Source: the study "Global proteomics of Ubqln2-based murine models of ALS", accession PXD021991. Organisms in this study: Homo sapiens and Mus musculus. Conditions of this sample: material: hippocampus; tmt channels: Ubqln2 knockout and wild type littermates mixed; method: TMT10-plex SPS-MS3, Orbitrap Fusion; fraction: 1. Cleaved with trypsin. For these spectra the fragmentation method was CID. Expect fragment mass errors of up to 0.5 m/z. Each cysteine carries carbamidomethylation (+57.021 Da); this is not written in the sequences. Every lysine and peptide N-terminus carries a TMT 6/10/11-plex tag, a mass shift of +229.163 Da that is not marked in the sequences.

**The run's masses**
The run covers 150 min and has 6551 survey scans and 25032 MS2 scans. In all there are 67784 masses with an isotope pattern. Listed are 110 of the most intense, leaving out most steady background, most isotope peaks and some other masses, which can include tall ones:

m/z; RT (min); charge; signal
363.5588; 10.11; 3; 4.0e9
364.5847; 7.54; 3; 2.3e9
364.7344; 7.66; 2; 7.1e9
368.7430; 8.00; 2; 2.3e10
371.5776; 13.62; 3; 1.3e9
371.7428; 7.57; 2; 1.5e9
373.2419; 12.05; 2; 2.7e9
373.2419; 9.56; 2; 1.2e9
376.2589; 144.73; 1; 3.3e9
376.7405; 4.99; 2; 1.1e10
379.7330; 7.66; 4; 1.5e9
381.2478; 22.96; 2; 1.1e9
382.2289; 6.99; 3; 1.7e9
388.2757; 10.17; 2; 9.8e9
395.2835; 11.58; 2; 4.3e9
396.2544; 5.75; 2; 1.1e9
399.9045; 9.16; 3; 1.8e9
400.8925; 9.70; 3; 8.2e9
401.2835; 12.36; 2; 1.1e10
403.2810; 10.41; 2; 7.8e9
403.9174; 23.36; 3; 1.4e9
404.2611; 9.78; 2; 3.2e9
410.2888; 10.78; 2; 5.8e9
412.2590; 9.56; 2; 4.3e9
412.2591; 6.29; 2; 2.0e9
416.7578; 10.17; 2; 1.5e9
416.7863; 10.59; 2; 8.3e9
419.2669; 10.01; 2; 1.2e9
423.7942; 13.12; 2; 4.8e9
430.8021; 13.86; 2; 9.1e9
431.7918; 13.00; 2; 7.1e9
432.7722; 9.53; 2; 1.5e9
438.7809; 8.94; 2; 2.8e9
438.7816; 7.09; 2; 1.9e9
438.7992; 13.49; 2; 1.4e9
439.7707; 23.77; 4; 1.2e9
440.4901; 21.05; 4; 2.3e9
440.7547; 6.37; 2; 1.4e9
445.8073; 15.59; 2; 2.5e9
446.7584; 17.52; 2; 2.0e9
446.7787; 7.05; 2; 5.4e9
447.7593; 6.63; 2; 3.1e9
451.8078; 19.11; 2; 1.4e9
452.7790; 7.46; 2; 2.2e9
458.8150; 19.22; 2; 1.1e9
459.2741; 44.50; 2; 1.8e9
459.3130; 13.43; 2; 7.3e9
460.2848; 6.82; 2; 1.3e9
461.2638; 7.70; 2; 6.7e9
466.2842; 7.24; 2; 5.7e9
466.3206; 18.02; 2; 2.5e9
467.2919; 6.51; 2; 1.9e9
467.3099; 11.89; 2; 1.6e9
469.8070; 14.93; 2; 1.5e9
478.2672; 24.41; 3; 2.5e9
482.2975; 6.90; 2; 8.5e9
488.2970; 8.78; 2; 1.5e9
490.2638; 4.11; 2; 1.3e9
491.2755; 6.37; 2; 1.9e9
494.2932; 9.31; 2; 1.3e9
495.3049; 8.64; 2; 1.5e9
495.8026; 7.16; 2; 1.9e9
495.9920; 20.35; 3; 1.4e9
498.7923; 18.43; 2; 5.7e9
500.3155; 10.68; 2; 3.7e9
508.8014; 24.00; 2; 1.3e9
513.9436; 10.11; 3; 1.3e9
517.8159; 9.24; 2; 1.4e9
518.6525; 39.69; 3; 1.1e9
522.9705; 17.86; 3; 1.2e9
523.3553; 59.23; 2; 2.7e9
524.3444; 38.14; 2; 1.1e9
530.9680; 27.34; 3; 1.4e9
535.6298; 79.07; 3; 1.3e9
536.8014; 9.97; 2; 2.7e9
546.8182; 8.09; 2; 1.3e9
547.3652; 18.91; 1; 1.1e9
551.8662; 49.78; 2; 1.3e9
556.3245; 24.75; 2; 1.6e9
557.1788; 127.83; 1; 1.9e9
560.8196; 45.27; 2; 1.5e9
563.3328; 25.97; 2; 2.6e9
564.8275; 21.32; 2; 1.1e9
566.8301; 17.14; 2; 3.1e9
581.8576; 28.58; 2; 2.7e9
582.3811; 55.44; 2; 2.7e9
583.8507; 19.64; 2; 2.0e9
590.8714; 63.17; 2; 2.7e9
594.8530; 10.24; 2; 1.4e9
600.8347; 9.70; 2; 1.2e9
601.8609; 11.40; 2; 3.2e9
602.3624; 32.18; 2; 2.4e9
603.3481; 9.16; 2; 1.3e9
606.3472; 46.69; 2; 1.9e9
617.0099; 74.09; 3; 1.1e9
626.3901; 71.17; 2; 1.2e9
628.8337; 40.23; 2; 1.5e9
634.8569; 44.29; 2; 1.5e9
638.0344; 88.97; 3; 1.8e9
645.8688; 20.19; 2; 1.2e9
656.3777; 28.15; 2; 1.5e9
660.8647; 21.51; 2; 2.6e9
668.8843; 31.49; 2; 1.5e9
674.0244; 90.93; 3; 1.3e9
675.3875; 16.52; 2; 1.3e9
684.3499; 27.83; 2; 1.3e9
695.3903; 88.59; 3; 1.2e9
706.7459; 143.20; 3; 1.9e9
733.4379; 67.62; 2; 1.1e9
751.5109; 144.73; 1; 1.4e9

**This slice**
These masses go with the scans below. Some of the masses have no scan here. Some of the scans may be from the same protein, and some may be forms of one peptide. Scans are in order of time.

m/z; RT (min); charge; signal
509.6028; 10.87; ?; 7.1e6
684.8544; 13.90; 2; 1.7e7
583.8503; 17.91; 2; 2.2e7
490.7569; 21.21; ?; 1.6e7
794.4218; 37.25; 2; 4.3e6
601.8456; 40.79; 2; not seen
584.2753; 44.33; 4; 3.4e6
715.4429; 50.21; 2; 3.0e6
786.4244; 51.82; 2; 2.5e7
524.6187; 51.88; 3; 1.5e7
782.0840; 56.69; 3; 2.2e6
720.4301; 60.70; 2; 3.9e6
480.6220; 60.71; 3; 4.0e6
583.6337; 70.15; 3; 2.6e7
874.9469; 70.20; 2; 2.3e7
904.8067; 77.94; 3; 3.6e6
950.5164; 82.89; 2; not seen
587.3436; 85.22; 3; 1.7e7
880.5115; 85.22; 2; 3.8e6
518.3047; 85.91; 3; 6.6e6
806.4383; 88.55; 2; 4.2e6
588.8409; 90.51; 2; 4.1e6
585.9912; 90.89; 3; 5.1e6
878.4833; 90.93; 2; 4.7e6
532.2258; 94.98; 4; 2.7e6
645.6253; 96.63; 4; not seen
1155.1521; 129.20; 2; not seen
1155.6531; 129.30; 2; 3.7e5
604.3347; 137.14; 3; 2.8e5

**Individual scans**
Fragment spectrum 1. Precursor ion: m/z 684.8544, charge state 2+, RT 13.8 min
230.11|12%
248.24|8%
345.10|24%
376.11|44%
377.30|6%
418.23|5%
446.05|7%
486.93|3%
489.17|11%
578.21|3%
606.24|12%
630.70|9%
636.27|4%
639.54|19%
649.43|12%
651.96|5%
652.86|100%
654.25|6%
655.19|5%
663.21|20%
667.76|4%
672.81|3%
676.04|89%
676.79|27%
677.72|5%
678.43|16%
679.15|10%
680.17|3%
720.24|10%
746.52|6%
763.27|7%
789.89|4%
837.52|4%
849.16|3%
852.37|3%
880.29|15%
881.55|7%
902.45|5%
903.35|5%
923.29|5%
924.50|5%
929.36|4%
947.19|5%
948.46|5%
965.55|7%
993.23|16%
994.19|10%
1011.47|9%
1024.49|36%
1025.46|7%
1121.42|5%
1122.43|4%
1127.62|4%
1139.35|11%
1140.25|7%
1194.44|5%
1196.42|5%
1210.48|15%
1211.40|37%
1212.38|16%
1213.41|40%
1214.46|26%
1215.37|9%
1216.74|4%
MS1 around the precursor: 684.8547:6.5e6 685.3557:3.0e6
Call: DTCNCIK
Confidence in the match: almost certain, 99%
Source protein: Adenylate cyclase type 2 (Adcy2, Q80TL1)
Annotation: 376.11 [y1] | 489.17 [y2] | 649.43 [y3] | 763.27 [y4] | 1024.49 [y6] | 345.10 [b1] | 446.05 [b2] | 606.24 [b3] | 720.24 [b4] | 880.29 [b5] | 993.23 [b6] | 418.23 [a2] | 578.21 [a3] | 852.37 [a5] | 676.04 [prec-18^2] | 676.79 [prec-17^2] | 377.30 [y1 isotope] | 994.19 [b6 isotope] | 1025.46 [y6 isotope]

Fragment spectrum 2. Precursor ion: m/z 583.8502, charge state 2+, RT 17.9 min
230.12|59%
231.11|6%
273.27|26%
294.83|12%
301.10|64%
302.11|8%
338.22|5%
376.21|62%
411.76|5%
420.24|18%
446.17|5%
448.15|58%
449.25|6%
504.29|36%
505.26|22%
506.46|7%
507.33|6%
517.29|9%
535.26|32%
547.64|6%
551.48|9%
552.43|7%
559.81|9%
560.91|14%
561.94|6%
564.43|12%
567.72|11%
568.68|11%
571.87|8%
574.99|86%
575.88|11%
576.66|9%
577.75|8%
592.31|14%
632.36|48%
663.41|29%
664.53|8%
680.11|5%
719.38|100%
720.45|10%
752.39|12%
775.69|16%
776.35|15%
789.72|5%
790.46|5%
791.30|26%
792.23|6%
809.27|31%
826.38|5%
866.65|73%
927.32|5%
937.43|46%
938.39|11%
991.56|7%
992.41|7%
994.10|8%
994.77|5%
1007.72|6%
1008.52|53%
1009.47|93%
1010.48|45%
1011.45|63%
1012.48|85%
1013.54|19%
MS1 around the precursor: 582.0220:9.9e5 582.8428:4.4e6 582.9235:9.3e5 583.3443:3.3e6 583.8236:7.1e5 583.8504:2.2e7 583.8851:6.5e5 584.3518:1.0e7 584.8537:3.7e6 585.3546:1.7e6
Call: AFSQAGK
Confidence in the match: highly likely, 95%
Source protein: Dol-P-Man:Man(5)GlcNAc(2)-PP-Dol alpha-1,3-mannosyltransferase (Alg3, A0A338P722)
Annotation: 376.21 [y1] | 504.29 [y3] | 632.36 [y4] | 719.38 [y5] | 866.65 [y6] | 301.10 [b1] | 448.15 [b2] | 535.26 [b3] | 663.41 [b4] | 791.30 [b6] | 517.29 [b3-18] | 273.27 [a1] | 420.24 [a2] | 574.99 [prec-18^2] | 449.25 [b2 isotope] | 664.53 [b4 isotope] | 720.45 [y5 isotope] | 792.23 [b6 isotope]

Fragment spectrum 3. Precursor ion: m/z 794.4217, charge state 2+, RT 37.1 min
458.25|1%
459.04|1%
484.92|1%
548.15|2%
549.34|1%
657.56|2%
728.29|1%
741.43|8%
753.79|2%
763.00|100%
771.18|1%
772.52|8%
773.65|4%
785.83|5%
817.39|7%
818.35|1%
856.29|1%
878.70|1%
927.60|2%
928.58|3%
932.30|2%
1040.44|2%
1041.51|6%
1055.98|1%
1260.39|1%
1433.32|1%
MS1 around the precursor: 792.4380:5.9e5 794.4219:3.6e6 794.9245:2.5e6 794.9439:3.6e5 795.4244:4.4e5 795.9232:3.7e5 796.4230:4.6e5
Call: VEQAAQAIPM[+15.9949]ER
Confidence in the match: highly likely, 90%
Source protein: Amyloid beta precursor like protein 1 (Aplp1, Q03157)
Annotation: 548.15 [y4] | 1040.44 [b8]

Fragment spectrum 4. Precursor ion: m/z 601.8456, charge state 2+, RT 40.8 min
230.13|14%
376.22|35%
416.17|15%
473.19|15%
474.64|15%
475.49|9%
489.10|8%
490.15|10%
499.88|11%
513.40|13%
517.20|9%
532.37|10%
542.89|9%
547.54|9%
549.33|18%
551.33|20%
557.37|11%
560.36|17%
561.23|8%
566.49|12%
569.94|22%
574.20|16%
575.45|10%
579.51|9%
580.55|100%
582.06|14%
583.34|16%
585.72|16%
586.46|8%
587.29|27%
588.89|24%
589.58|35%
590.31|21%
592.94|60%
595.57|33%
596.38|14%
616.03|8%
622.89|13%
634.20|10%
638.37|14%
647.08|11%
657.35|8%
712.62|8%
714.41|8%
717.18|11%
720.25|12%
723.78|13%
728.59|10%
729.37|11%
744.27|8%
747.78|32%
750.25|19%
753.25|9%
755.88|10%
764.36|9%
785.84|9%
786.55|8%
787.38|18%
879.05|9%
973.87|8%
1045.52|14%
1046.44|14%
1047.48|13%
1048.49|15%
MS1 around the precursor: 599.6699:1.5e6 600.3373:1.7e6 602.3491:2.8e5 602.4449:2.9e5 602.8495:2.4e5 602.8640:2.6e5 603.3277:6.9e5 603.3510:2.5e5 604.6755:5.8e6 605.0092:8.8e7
Call: WTVNGQLR
Confidence in the match: highly likely, 90%
Source protein: Histone-lysine N-methyltransferase SETD2 (Setd2, E9Q5F9)
Annotation: 473.19 [y4] | 587.29 [y5] | 517.20 [b2] | 416.17 [y3 or b1] | 787.38 [y7 or b5] | 592.94 [prec-18^2]

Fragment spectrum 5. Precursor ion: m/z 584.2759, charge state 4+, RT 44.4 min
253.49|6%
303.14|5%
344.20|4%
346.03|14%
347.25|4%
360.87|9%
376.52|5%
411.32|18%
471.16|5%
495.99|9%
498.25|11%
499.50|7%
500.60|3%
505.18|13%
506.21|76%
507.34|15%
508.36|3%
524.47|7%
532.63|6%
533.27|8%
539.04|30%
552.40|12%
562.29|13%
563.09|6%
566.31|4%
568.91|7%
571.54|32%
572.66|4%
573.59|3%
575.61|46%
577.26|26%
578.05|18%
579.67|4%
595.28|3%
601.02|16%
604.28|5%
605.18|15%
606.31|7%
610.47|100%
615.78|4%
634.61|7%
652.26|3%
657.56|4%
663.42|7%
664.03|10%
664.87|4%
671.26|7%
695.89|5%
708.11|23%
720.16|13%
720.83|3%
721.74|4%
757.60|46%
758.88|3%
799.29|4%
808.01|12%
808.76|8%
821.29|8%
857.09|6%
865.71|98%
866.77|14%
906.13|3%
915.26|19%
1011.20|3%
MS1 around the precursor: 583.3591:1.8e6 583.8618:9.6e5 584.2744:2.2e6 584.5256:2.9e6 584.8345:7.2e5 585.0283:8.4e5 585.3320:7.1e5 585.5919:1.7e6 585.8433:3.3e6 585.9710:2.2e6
Call: TNSPAWHDEFVTDVCNGR
Confidence in the match: almost certain, 99%
Source protein: Protein kinase C epsilon type (Prkce, P16054)
Annotation: 346.03 [y3] | 506.21 [y4] | 605.18 [y5] | 720.16 [y6] | 360.87 [y6^2] | 821.29 [y7] | 411.32 [y7^2] | 708.11 [b10^2] | 757.60 [b11^2] | 808.01 [b12^2] | 865.71 [b13^2] | 915.26 [b14^2] | 507.34 [y4 isotope] | 606.31 [y5 isotope]

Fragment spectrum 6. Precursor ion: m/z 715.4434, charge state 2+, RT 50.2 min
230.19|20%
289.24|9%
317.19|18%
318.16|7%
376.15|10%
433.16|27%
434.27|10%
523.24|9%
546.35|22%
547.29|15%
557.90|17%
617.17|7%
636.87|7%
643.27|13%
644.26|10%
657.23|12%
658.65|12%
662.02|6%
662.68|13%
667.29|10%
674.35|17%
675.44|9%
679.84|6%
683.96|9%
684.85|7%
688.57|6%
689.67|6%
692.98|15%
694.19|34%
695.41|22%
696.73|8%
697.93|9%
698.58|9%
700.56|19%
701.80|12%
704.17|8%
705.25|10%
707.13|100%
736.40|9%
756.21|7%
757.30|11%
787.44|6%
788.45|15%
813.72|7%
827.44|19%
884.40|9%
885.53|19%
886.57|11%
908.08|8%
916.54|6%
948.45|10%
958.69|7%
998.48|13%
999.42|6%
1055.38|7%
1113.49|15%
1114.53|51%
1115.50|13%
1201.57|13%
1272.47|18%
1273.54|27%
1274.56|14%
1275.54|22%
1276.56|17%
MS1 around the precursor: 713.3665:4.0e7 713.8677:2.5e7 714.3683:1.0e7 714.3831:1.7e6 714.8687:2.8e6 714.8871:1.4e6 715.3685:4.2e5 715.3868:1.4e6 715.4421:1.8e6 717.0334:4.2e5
Call: SPTQLQLGK
Confidence in the match: almost certain, 99%
Source protein: Rho GTPase-activating protein 32 (Arhgap32, Q811P8)
Annotation: 376.15 [y1] | 433.16 [y2] | 546.35 [y3] | 674.35 [y4] | 787.44 [y5] | 1113.49 [y8] | 317.19 [b1] | 643.27 [b4] | 756.21 [b5] | 884.40 [b6] | 998.48 [y7-18] | 289.24 [a1] | 434.27 [y2 isotope] | 675.44 [y4 isotope] | 999.42 [y7-18 isotope]

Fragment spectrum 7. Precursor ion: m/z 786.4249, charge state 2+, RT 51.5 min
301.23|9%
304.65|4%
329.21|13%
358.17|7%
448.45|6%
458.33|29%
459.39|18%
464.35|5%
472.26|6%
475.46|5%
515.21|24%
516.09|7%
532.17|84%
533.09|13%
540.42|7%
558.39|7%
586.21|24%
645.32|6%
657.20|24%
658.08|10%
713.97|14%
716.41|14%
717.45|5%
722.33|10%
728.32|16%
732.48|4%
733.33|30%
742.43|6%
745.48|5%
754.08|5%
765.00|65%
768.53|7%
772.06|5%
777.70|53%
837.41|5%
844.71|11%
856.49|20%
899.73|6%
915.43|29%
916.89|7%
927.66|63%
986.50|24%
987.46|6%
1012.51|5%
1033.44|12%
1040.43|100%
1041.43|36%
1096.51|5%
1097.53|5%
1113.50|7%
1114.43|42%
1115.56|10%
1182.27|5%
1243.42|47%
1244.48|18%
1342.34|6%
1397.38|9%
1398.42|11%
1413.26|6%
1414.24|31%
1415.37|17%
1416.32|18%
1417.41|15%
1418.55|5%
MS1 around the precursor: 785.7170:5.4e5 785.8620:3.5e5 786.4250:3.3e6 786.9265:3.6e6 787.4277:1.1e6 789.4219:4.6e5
Call: VEQAAQAIPMER
Confidence in the match: almost certain, 99%
Source protein: Amyloid beta precursor like protein 1 (Aplp1, Q03157)
Annotation: 532.17 [y4] | 645.32 [y5] | 716.41 [y6] | 915.43 [y8] | 986.50 [y9] | 1114.43 [y10] | 1243.42 [y11] | 329.21 [b1] | 586.21 [b3] | 657.20 [b4] | 728.32 [b5] | 856.49 [b6] | 927.66 [b7] | 1040.43 [b8] | 515.21 [y4-17] | 1096.51 [y10-18] | 1097.53 [y10-17] | 301.23 [a1] | 558.39 [a3] | 1012.51 [a8] | 458.33 [b2 or y8^2] | 777.70 [prec-18^2] | 516.09 [y4-17 isotope] | 533.09 [y4 isotope] | 658.08 [b4 isotope] | 717.45 [y6 isotope] | 987.46 [y9 isotope] | 1041.43 [b8 isotope] | 1115.56 [y10 isotope] | 1244.48 [y11 isotope]

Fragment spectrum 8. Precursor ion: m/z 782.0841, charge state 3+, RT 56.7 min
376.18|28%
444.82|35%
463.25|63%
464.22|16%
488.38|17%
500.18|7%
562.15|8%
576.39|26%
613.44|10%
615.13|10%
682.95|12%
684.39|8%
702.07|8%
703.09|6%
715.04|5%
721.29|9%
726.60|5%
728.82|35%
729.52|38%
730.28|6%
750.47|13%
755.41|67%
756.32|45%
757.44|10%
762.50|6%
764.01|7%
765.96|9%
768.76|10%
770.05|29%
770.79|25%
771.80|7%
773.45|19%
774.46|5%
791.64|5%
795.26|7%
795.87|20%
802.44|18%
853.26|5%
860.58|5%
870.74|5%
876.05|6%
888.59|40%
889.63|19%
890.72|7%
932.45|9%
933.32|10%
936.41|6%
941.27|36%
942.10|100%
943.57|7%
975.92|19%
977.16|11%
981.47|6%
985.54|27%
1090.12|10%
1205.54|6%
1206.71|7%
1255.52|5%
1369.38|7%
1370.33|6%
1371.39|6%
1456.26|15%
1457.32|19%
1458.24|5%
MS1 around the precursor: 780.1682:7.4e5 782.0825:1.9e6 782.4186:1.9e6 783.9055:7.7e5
Call: AALQAAPESADDSPSQLSK
Confidence in the match: almost certain, 99%
Source protein: Forkhead box protein O3 (Foxo3, Q9WVH4)
Annotation: 376.18 [y1] | 463.25 [y2] | 576.39 [y3] | 888.59 [y6] | 444.82 [y6^2] | 488.38 [y7^2] | 1205.54 [y9] | 795.87 [y13^2] | 613.44 [b4] | 684.39 [b5] | 755.41 [b6] | 981.47 [b8] | 728.82 [b13^2] | 941.27 [b17^2] | 773.45 [y5-18] | 876.05 [b16-18^2] | 932.45 [b17-18^2] | 975.92 [b18-18^2] | 464.22 [y2 isotope] | 889.63 [y6 isotope]

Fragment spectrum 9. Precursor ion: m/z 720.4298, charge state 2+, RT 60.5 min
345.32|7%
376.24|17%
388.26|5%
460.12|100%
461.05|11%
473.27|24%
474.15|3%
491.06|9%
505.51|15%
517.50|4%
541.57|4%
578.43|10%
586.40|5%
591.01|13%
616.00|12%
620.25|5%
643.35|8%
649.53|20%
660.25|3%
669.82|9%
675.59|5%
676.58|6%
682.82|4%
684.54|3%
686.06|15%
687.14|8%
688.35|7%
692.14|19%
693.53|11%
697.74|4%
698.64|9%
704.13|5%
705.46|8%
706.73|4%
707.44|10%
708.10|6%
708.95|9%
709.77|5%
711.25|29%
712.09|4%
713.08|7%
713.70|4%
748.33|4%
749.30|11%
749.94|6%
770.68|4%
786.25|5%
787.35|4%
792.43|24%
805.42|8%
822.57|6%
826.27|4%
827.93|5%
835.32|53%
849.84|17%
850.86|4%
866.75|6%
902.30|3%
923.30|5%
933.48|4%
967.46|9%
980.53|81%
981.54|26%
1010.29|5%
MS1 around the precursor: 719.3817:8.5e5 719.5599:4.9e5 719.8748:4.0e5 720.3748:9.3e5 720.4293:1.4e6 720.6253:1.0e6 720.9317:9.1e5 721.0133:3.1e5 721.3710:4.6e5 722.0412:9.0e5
Call: DDPPVTLPK
Confidence in the match: almost certain, 98%
Source protein: Amyloid beta precursor like protein 1 (Aplp1, Q03157)
Annotation: 376.24 [y1] | 473.27 [y2] | 586.40 [y3] | 980.53 [y7] | 460.12 [b2] | 967.46 [b7] | 711.25 [prec-18^2] | 461.05 [b2 isotope] | 474.15 [y2 isotope] | 981.54 [y7 isotope]

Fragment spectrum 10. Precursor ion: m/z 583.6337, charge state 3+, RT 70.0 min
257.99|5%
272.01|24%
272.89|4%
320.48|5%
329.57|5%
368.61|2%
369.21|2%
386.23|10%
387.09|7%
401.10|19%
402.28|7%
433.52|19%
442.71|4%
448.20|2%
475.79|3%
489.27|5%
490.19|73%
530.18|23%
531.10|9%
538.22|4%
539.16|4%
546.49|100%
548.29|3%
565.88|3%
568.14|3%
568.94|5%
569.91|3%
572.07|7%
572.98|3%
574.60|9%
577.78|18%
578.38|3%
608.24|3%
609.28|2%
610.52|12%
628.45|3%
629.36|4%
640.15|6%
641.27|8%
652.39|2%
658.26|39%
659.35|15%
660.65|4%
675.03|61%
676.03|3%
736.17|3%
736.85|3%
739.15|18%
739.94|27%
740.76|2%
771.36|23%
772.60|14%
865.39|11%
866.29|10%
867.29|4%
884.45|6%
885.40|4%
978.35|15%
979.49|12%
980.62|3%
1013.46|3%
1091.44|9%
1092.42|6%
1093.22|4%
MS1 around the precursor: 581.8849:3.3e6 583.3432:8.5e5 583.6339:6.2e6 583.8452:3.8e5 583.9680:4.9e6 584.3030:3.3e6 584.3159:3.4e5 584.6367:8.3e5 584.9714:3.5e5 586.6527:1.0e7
Call: AFCQELLQEEPR
Confidence in the match: almost certain, 99%
Source protein: Retinol dehydrogenase 14 (Rdh14, Q9ERI6)
Annotation: 272.01 [y2] | 401.10 [y3] | 530.18 [y4] | 658.26 [y5] | 329.57 [y5^2] | 771.36 [y6] | 386.23 [y6^2] | 884.45 [y7] | 442.71 [y7^2] | 1013.46 [y8] | 448.20 [b2] | 608.24 [b3] | 865.39 [b5] | 978.35 [b6] | 490.19 [b6^2] | 1091.44 [b7] | 546.49 [b7^2] | 610.52 [b8^2] | 675.03 [b9^2] | 739.15 [b10^2] | 577.78 [prec-18^3] | 402.28 [y3 isotope] | 531.10 [y4 isotope] | 659.35 [y5 isotope] | 885.40 [y7 isotope] | 1092.42 [b7 isotope]

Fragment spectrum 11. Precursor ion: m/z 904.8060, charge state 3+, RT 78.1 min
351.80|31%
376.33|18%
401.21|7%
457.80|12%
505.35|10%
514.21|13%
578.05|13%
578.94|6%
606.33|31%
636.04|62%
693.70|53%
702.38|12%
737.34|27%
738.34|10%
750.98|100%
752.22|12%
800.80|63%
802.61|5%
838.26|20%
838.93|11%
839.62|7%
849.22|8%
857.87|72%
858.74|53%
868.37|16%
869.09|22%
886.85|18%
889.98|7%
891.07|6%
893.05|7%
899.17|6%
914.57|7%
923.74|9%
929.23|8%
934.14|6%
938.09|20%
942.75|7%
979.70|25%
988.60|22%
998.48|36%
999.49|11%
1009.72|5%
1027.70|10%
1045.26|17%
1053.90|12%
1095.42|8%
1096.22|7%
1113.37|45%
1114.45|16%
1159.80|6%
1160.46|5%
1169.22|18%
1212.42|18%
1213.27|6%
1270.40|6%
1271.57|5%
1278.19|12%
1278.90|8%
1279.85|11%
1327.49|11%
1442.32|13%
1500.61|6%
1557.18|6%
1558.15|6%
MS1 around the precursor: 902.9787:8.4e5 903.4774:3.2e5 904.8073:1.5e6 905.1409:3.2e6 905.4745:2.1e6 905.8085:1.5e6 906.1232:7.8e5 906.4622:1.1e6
Call: KDVILQDDDVDCTMTEK
Confidence in the match: almost certain, 99%
Source protein: Protein kinase C epsilon type (Prkce, P16054)
Annotation: 376.33 [y1] | 505.35 [y2] | 606.33 [y3] | 737.34 [y4] | 838.26 [y5] | 998.48 [y6] | 1113.37 [y7] | 1212.42 [y8] | 1327.49 [y9] | 1442.32 [y10] | 702.38 [b2] | 351.80 [b2^2] | 401.21 [b3^2] | 914.57 [b4] | 457.80 [b4^2] | 1027.70 [b5] | 514.21 [b5^2] | 636.04 [b7^2] | 693.70 [b8^2] | 1500.61 [b9] | 750.98 [b9^2] | 800.80 [b10^2] | 857.87 [b11^2] | 938.09 [b12^2] | 988.60 [b13^2] | 1053.90 [b14^2] | 1169.22 [b16^2] | 1009.72 [b5-18] | 979.70 [b13-18^2] | 1095.42 [y7-18 or b15-18^2] | 738.34 [y4 isotope] | 999.49 [y6 isotope] | 1114.45 [y7 isotope] | 1213.27 [y8 isotope]

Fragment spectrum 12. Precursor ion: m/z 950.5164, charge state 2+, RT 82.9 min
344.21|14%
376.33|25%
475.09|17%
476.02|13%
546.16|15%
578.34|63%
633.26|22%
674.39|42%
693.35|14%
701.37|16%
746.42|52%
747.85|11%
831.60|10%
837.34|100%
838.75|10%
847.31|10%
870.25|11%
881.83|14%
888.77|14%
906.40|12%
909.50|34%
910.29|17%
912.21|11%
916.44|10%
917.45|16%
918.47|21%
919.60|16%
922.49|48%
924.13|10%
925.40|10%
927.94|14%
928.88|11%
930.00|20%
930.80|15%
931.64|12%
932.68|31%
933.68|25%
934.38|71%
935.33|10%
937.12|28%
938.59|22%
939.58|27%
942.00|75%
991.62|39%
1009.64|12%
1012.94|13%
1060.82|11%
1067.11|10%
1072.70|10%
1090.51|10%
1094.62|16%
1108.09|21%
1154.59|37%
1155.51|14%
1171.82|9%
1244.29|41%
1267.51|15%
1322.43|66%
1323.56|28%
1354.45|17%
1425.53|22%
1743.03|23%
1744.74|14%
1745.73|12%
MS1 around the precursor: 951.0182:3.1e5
Call: NMASLYGQLDTTK
Confidence in the match: almost certain, 99%
Source protein: Netrin-G1 (Ntng1, Q8R4G0)
Annotation: 376.33 [y1] | 578.34 [y3] | 693.35 [y4] | 934.38 [y6] | 991.62 [y7] | 1154.59 [y8] | 1267.51 [y9] | 1425.53 [y11] | 344.21 [b1] | 475.09 [b2] | 546.16 [b3] | 633.26 [b4] | 746.42 [b5] | 909.50 [b6] | 1094.62 [b8] | 1322.43 [b10] | 916.44 [y6-18] | 917.45 [y6-17] | 935.33 [y6 isotope] | 1155.51 [y8 isotope] | 1323.56 [b10 isotope]

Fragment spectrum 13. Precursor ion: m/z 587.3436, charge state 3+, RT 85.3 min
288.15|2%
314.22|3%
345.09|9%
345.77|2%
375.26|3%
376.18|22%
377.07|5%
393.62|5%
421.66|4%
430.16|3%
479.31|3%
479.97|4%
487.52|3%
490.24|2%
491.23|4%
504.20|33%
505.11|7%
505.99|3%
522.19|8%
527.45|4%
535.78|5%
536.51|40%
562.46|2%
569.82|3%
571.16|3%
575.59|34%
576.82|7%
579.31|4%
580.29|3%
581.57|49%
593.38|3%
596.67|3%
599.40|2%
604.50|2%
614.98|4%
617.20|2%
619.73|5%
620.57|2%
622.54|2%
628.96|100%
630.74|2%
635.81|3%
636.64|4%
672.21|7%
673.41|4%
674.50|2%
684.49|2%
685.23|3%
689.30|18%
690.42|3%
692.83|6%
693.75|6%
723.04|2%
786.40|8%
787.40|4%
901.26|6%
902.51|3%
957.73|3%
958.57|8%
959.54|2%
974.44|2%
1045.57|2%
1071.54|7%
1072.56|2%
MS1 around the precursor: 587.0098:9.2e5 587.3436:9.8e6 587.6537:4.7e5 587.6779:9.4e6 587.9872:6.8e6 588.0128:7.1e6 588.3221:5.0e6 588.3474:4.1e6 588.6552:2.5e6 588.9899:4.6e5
Call: MIQAIDGINAQK
Confidence in the match: almost certain, 99%
Source protein: Adenylate cyclase type 2 (Adcy2, Q80TL1)
Annotation: 376.18 [y1] | 504.20 [y2] | 575.59 [y3] | 689.30 [y4] | 345.09 [y4^2] | 430.16 [y6^2] | 974.44 [y7] | 786.40 [b5] | 958.57 [b7] | 1071.54 [b8] | 536.51 [b8^2] | 628.96 [b10^2] | 581.57 [prec-18^3] | 377.07 [y1 isotope] | 505.11 [y2 isotope] | 690.42 [y4 isotope] | 787.40 [b5 isotope] | 959.54 [b7 isotope] | 1072.56 [b8 isotope]

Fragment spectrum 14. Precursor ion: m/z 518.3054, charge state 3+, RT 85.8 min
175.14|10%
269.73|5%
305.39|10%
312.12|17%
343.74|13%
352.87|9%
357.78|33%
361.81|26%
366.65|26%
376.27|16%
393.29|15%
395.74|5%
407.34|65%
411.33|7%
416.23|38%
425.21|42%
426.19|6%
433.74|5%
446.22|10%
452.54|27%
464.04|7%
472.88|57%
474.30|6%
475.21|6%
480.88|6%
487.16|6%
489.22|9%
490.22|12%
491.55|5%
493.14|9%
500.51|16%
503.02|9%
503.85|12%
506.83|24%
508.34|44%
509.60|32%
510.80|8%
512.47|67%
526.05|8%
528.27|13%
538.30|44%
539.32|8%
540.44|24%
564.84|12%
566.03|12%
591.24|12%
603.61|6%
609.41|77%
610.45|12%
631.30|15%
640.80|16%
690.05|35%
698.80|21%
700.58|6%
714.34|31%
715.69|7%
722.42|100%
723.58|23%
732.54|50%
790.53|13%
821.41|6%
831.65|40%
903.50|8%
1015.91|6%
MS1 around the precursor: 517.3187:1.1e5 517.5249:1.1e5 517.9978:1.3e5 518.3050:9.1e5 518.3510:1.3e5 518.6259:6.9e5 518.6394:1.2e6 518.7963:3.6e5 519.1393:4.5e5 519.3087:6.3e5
Call: TDANTVLALIHR
Confidence in the match: almost certain, 99%
Source protein: Transmembrane protein 151A (Tmem151a, Q6GQT5)
Annotation: 175.14 [y1] | 312.12 [y2] | 425.21 [y3] | 538.30 [y4] | 269.73 [y4^2] | 609.41 [y5] | 305.39 [y5^2] | 722.42 [y6] | 361.81 [y6^2] | 821.41 [y7] | 411.33 [y7^2] | 446.22 [b2] | 631.30 [b4] | 366.65 [b5^2] | 416.23 [b6^2] | 472.88 [b7^2] | 508.34 [b8^2] | 564.84 [b9^2] | 690.05 [b11^2] | 591.24 [y5-18] | 714.34 [b5-18] | 489.22 [a3] | 512.47 [prec-18^3] | 426.19 [y3 isotope] | 539.32 [y4 isotope] | 610.45 [y5 isotope] | 723.58 [y6 isotope]

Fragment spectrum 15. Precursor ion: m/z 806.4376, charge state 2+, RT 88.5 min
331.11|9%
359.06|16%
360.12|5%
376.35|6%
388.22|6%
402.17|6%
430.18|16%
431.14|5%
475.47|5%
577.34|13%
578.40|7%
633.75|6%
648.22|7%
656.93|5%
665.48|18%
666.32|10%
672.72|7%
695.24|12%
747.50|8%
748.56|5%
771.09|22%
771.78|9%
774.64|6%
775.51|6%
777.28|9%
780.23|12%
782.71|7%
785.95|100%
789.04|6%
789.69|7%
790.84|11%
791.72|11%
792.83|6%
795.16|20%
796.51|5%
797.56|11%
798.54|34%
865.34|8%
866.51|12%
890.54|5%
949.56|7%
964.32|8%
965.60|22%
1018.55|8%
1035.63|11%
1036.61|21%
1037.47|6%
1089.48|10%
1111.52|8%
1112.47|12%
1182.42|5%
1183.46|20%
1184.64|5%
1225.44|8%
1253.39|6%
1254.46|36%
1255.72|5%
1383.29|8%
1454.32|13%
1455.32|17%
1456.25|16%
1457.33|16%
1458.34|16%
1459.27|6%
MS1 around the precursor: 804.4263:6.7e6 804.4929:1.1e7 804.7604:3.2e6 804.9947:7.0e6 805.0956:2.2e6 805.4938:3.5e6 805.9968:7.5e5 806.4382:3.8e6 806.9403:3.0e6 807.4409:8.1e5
Call: EAFSSNVFLGGVR
Confidence in the match: highly likely, 90%
Source protein: Synaptotagmin-like protein 5 (Sytl5, Q80T23)
Annotation: 388.22 [y4] | 648.22 [y6] | 747.50 [y7] | 1035.63 [y10] | 1182.42 [y11] | 359.06 [b1] | 430.18 [b2] | 577.34 [b3] | 865.34 [b6] | 964.32 [b7] | 1111.52 [b8] | 1018.55 [y10-17] | 402.17 [a2] | 331.11 [y3 or a1] | 797.56 [prec-18^2] | 360.12 [b1 isotope] | 431.14 [b2 isotope]

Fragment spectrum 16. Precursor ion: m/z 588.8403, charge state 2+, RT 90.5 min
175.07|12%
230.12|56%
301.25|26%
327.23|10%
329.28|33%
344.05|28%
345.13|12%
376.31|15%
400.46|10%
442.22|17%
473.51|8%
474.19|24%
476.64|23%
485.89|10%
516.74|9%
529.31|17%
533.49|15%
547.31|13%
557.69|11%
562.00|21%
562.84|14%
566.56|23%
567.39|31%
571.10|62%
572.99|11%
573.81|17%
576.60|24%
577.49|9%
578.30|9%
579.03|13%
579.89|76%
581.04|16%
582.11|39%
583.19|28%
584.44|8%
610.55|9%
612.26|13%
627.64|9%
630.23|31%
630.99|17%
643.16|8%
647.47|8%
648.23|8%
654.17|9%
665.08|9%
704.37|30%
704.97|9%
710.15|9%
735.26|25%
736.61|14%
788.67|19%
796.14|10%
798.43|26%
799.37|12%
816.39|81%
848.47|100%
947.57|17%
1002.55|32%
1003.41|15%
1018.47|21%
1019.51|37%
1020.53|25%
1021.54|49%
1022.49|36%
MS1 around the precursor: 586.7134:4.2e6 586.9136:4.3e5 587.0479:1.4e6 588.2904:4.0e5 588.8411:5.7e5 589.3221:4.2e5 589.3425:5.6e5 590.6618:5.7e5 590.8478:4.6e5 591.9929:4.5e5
Call: VLSTWWR
Confidence in the match: almost certain, 99%
Source protein: Rho GTPase-activating protein 32 (Arhgap32, Q811P8)
Annotation: 175.07 [y1] | 547.31 [y3] | 648.23 [y4] | 735.26 [y5] | 848.47 [y6] | 329.28 [b1] | 442.22 [b2] | 529.31 [b3] | 630.23 [b4] | 816.39 [b5] | 1002.55 [b6] | 344.05 [y2-17] | 612.26 [b4-18] | 798.43 [b5-18] | 301.25 [a1] | 579.89 [prec-18^2] | 799.37 [b5-18 isotope] | 1003.41 [b6 isotope]

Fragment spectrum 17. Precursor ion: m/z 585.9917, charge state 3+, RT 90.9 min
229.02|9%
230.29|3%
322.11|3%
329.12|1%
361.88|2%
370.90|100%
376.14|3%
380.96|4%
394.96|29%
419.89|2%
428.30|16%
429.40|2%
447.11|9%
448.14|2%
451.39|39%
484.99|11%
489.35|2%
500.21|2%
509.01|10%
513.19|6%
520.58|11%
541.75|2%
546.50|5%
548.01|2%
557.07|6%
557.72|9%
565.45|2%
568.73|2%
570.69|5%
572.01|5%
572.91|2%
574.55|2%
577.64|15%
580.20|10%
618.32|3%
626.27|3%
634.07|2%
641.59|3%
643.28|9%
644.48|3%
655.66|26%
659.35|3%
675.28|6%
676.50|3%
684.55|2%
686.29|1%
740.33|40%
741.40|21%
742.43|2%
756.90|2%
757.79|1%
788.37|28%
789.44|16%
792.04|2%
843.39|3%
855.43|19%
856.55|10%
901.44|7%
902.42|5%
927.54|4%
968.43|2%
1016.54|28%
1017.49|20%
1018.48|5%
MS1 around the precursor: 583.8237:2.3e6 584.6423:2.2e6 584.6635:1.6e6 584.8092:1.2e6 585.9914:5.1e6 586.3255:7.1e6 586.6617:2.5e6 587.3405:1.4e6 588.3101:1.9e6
Call: TTWGILDPPVGNTR
Confidence in the match: almost certain, 99%
Source protein: Serine/threonine-protein phosphatase 6 regulatory subunit 3 (Ppp6r3, Q922D4)
Annotation: 447.11 [y4] | 643.28 [y6] | 322.11 [y6^2] | 740.33 [y7] | 370.90 [y7^2] | 855.43 [y8] | 428.30 [y8^2] | 968.43 [y9] | 484.99 [y9^2] | 618.32 [b3] | 675.28 [b4] | 788.37 [b5] | 901.44 [b6] | 451.39 [b6^2] | 1016.54 [b7] | 509.01 [b7^2] | 557.72 [b8^2] | 655.66 [b10^2] | 626.27 [y6-17] | 580.20 [prec-18^3] | 448.14 [y4 isotope] | 741.40 [y7 isotope] | 789.44 [b5 isotope] | 856.55 [y8 isotope] | 902.42 [b6 isotope] | 1017.49 [b7 isotope]

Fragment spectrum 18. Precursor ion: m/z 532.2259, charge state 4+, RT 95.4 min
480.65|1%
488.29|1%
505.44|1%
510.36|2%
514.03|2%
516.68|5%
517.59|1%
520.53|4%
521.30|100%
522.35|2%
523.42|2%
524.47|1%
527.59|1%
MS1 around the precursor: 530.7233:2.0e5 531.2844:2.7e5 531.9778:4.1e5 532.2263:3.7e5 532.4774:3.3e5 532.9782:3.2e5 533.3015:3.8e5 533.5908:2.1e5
Call: no peptide assigned

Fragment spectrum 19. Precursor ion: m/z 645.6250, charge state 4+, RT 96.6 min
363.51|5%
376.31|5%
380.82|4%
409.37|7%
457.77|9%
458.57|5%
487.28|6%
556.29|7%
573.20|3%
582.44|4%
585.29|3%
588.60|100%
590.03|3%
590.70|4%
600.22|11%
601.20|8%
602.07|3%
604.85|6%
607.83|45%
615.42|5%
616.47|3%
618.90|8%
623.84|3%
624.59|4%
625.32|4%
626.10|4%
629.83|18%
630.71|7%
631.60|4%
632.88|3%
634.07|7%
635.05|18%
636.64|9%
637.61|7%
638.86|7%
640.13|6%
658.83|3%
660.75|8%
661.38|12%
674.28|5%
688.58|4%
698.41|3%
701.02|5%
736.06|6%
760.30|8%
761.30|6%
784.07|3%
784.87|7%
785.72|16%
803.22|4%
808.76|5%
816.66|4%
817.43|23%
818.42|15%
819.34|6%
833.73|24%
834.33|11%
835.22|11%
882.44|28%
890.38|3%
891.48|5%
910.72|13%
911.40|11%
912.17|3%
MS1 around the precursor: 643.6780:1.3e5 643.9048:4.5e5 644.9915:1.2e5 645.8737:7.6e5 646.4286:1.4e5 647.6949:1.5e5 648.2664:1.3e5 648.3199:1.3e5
Call: GTVLCGPPPAVENASLVGVRK
Confidence in the match: almost certain, 99%
Source protein: Neurocan core protein (Ncan, P55066)
Annotation: 376.31 [y1] | 833.73 [y14^2] | 588.60 [y15^3] | 910.72 [y16^2] | 607.83 [y16^3] | 487.28 [b3] | 600.22 [b4] | 760.30 [b5] | 817.43 [b6] | 457.77 [b7^2] | 882.44 [y6-18 or y15^2] | 818.42 [b6 isotope]

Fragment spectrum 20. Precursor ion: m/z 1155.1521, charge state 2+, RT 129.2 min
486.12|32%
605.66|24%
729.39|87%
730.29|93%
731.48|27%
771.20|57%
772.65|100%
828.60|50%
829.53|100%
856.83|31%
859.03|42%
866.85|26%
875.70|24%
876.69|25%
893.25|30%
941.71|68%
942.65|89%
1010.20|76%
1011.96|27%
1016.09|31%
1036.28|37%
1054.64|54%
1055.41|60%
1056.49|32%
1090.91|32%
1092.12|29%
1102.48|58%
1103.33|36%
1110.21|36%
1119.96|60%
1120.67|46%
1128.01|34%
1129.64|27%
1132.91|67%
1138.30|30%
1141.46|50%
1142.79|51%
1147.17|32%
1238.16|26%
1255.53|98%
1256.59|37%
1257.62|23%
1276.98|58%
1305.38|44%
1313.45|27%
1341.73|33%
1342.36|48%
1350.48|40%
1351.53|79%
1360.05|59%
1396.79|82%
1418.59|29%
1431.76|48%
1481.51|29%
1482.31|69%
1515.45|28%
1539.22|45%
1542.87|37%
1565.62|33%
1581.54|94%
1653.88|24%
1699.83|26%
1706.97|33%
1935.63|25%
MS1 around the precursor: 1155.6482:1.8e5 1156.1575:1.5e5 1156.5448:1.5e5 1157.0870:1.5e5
Call: QQQDYYLSILGPANIK
Confidence in the match: almost certain, 99%
Source protein: Ubiquitin carboxyl-terminal hydrolase 8 (Usp8, Q80U87)
Annotation: 771.20 [y5] | 828.60 [y6] | 941.71 [y7] | 1054.64 [y8] | 1141.46 [y9] | 486.12 [b2] | 729.39 [b4] | 1055.41 [b6] | 1255.53 [b8] | 1481.51 [b10] | 1706.97 [b13] | 1056.49 [b6 isotope] | 1256.59 [b8 isotope]

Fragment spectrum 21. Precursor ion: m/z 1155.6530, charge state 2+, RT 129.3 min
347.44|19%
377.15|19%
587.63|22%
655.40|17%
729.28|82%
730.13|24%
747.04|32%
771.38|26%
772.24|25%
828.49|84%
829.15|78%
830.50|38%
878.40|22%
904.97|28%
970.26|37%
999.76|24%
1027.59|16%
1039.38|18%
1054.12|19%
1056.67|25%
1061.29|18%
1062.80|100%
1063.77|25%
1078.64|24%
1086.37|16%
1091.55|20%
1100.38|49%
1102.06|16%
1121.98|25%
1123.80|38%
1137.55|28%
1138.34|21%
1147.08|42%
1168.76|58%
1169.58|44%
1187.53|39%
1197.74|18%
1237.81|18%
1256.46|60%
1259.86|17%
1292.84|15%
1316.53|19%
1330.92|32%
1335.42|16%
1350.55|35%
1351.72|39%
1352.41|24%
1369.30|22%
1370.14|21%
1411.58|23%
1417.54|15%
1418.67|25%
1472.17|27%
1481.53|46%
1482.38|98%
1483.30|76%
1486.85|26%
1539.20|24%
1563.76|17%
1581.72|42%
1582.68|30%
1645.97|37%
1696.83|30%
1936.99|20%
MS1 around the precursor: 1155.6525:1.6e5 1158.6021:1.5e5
Call: QQQDYYLSILGPANIK selected as M+1
Confidence in the match: about even, 45%
Runners-up: PATLVQQRQTQSQNVQVR (less likely, 5%)
Different peptides fit this precursor.
Source protein: Ubiquitin carboxyl-terminal hydrolase 8 (Usp8, Q80U87), if the peptide is right
Annotation, assuming the first: 771.38 [y5] | 828.49 [y6] | 729.28 [b4] | 1168.76 [b7] | 1481.53 [b10] | 1237.81 [y10-17] | 1563.76 [y12-17] | 1350.55 [b9-18] | 1027.59 [a6] | 1147.08 [prec-17^2] | 730.13 [b4 isotope] | 1169.58 [b7 isotope]

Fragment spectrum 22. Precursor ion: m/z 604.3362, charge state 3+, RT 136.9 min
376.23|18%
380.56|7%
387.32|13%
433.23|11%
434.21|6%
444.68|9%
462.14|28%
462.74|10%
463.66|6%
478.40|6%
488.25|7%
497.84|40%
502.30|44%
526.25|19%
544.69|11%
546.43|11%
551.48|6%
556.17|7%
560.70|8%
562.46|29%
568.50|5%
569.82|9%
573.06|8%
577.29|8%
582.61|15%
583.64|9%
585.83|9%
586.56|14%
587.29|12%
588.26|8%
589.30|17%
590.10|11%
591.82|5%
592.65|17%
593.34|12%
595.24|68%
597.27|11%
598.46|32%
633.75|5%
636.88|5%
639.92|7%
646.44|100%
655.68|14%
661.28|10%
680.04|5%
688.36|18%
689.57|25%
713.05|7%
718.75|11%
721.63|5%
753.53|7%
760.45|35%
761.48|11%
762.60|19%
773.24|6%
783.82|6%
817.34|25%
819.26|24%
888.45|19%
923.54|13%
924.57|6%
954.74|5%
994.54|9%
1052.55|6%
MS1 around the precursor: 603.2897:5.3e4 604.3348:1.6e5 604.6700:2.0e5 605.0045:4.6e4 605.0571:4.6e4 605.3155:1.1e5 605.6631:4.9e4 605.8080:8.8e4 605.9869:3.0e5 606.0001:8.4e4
Call: FLGNVYAESVDVLR
Confidence in the match: almost certain, 99%
Source protein: Phagosome assembly factor 1 (Phaf1, Q922R1)
Annotation: 387.32 [y3] | 502.30 [y4] | 688.36 [y6] | 817.34 [y7] | 888.45 [y8] | 444.68 [y8^2] | 526.25 [y9^2] | 760.45 [b5] | 923.54 [b6] | 994.54 [b7] | 497.84 [b7^2] | 562.46 [b8^2] | 655.68 [b10^2] | 713.05 [b11^2] | 762.60 [b12^2] | 819.26 [b13^2] | 646.44 [b10-18^2] | 753.53 [b12-18^2] | 661.28 [y12^2 or b4] | 598.46 [prec-18^3] | 761.48 [b5 isotope] | 924.57 [b6 isotope]

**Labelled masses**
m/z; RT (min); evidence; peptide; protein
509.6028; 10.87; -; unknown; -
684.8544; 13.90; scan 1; DTCNCIK; Adcy2
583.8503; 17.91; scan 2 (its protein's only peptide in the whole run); AFSQAGK; Alg3 (rests on one peptide)
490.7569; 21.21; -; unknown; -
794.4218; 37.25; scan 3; VEQAAQAIPM[+15.9949]ER; Aplp1
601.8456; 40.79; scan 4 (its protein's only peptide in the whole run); WTVNGQLR; Setd2 (rests on one peptide)
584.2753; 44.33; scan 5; TNSPAWHDEFVTDVCNGR; Prkce
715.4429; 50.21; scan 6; SPTQLQLGK; Arhgap32
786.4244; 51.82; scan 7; VEQAAQAIPMER; Aplp1
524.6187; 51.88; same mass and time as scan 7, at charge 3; VEQAAQAIPMER; Aplp1
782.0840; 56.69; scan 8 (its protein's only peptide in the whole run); AALQAAPESADDSPSQLSK; Foxo3 (rests on one peptide)
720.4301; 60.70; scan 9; DDPPVTLPK; Aplp1
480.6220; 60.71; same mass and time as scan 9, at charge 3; DDPPVTLPK; Aplp1
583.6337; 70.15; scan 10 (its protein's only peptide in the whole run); AFCQELLQEEPR; Rdh14 (rests on one peptide)
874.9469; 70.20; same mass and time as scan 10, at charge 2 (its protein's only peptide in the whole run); AFCQELLQEEPR; Rdh14 (rests on one peptide)
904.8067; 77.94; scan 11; KDVILQDDDVDCTMTEK; Prkce
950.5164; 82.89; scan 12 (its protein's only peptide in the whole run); NMASLYGQLDTTK; Ntng1 (rests on one peptide)
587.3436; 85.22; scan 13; MIQAIDGINAQK; Adcy2
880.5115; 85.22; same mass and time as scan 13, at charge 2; MIQAIDGINAQK; Adcy2
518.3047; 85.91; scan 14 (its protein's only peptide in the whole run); TDANTVLALIHR; Tmem151a (rests on one peptide)
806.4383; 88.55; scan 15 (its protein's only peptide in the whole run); EAFSSNVFLGGVR; Sytl5 (rests on one peptide)
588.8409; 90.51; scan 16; VLSTWWR; Arhgap32
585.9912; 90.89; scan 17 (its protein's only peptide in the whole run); TTWGILDPPVGNTR; Ppp6r3 (rests on one peptide)
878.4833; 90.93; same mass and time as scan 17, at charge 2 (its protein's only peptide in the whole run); TTWGILDPPVGNTR; Ppp6r3 (rests on one peptide)
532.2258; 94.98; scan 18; unknown; -
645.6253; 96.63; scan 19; GTVLCGPPPAVENASLVGVRK; Ncan
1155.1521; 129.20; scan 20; QQQDYYLSILGPANIK; Usp8
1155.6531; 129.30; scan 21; QQQDYYLSILGPANIK selected as M+1 (only a guess); Usp8, if the peptide is right
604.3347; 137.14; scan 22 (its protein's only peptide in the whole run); FLGNVYAESVDVLR; Phaf1 (rests on one peptide)

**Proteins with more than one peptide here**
- Scans 1 and 13: 2 peptides of Adenylate cyclase type 2 (Adcy2, Q80TL1). These scans cover residues 221-227 and 556-567 of its 1090 residues.
- Scans 3, 7 and 9: 2 peptides of Amyloid beta precursor like protein 1 (Aplp1, Q03157). These scans cover residues 107-118 and 521-529 of its 654 residues.
- Scans 5 and 11: 2 peptides of Protein kinase C epsilon type (Prkce, P16054). These scans cover residues 60-77 and 441-457 of its 737 residues.
- Scans 6 and 16: 2 peptides of Rho GTPase-activating protein 32 (Arhgap32, Q811P8). These scans cover residues 295-301 and 952-960 of its 2089 residues.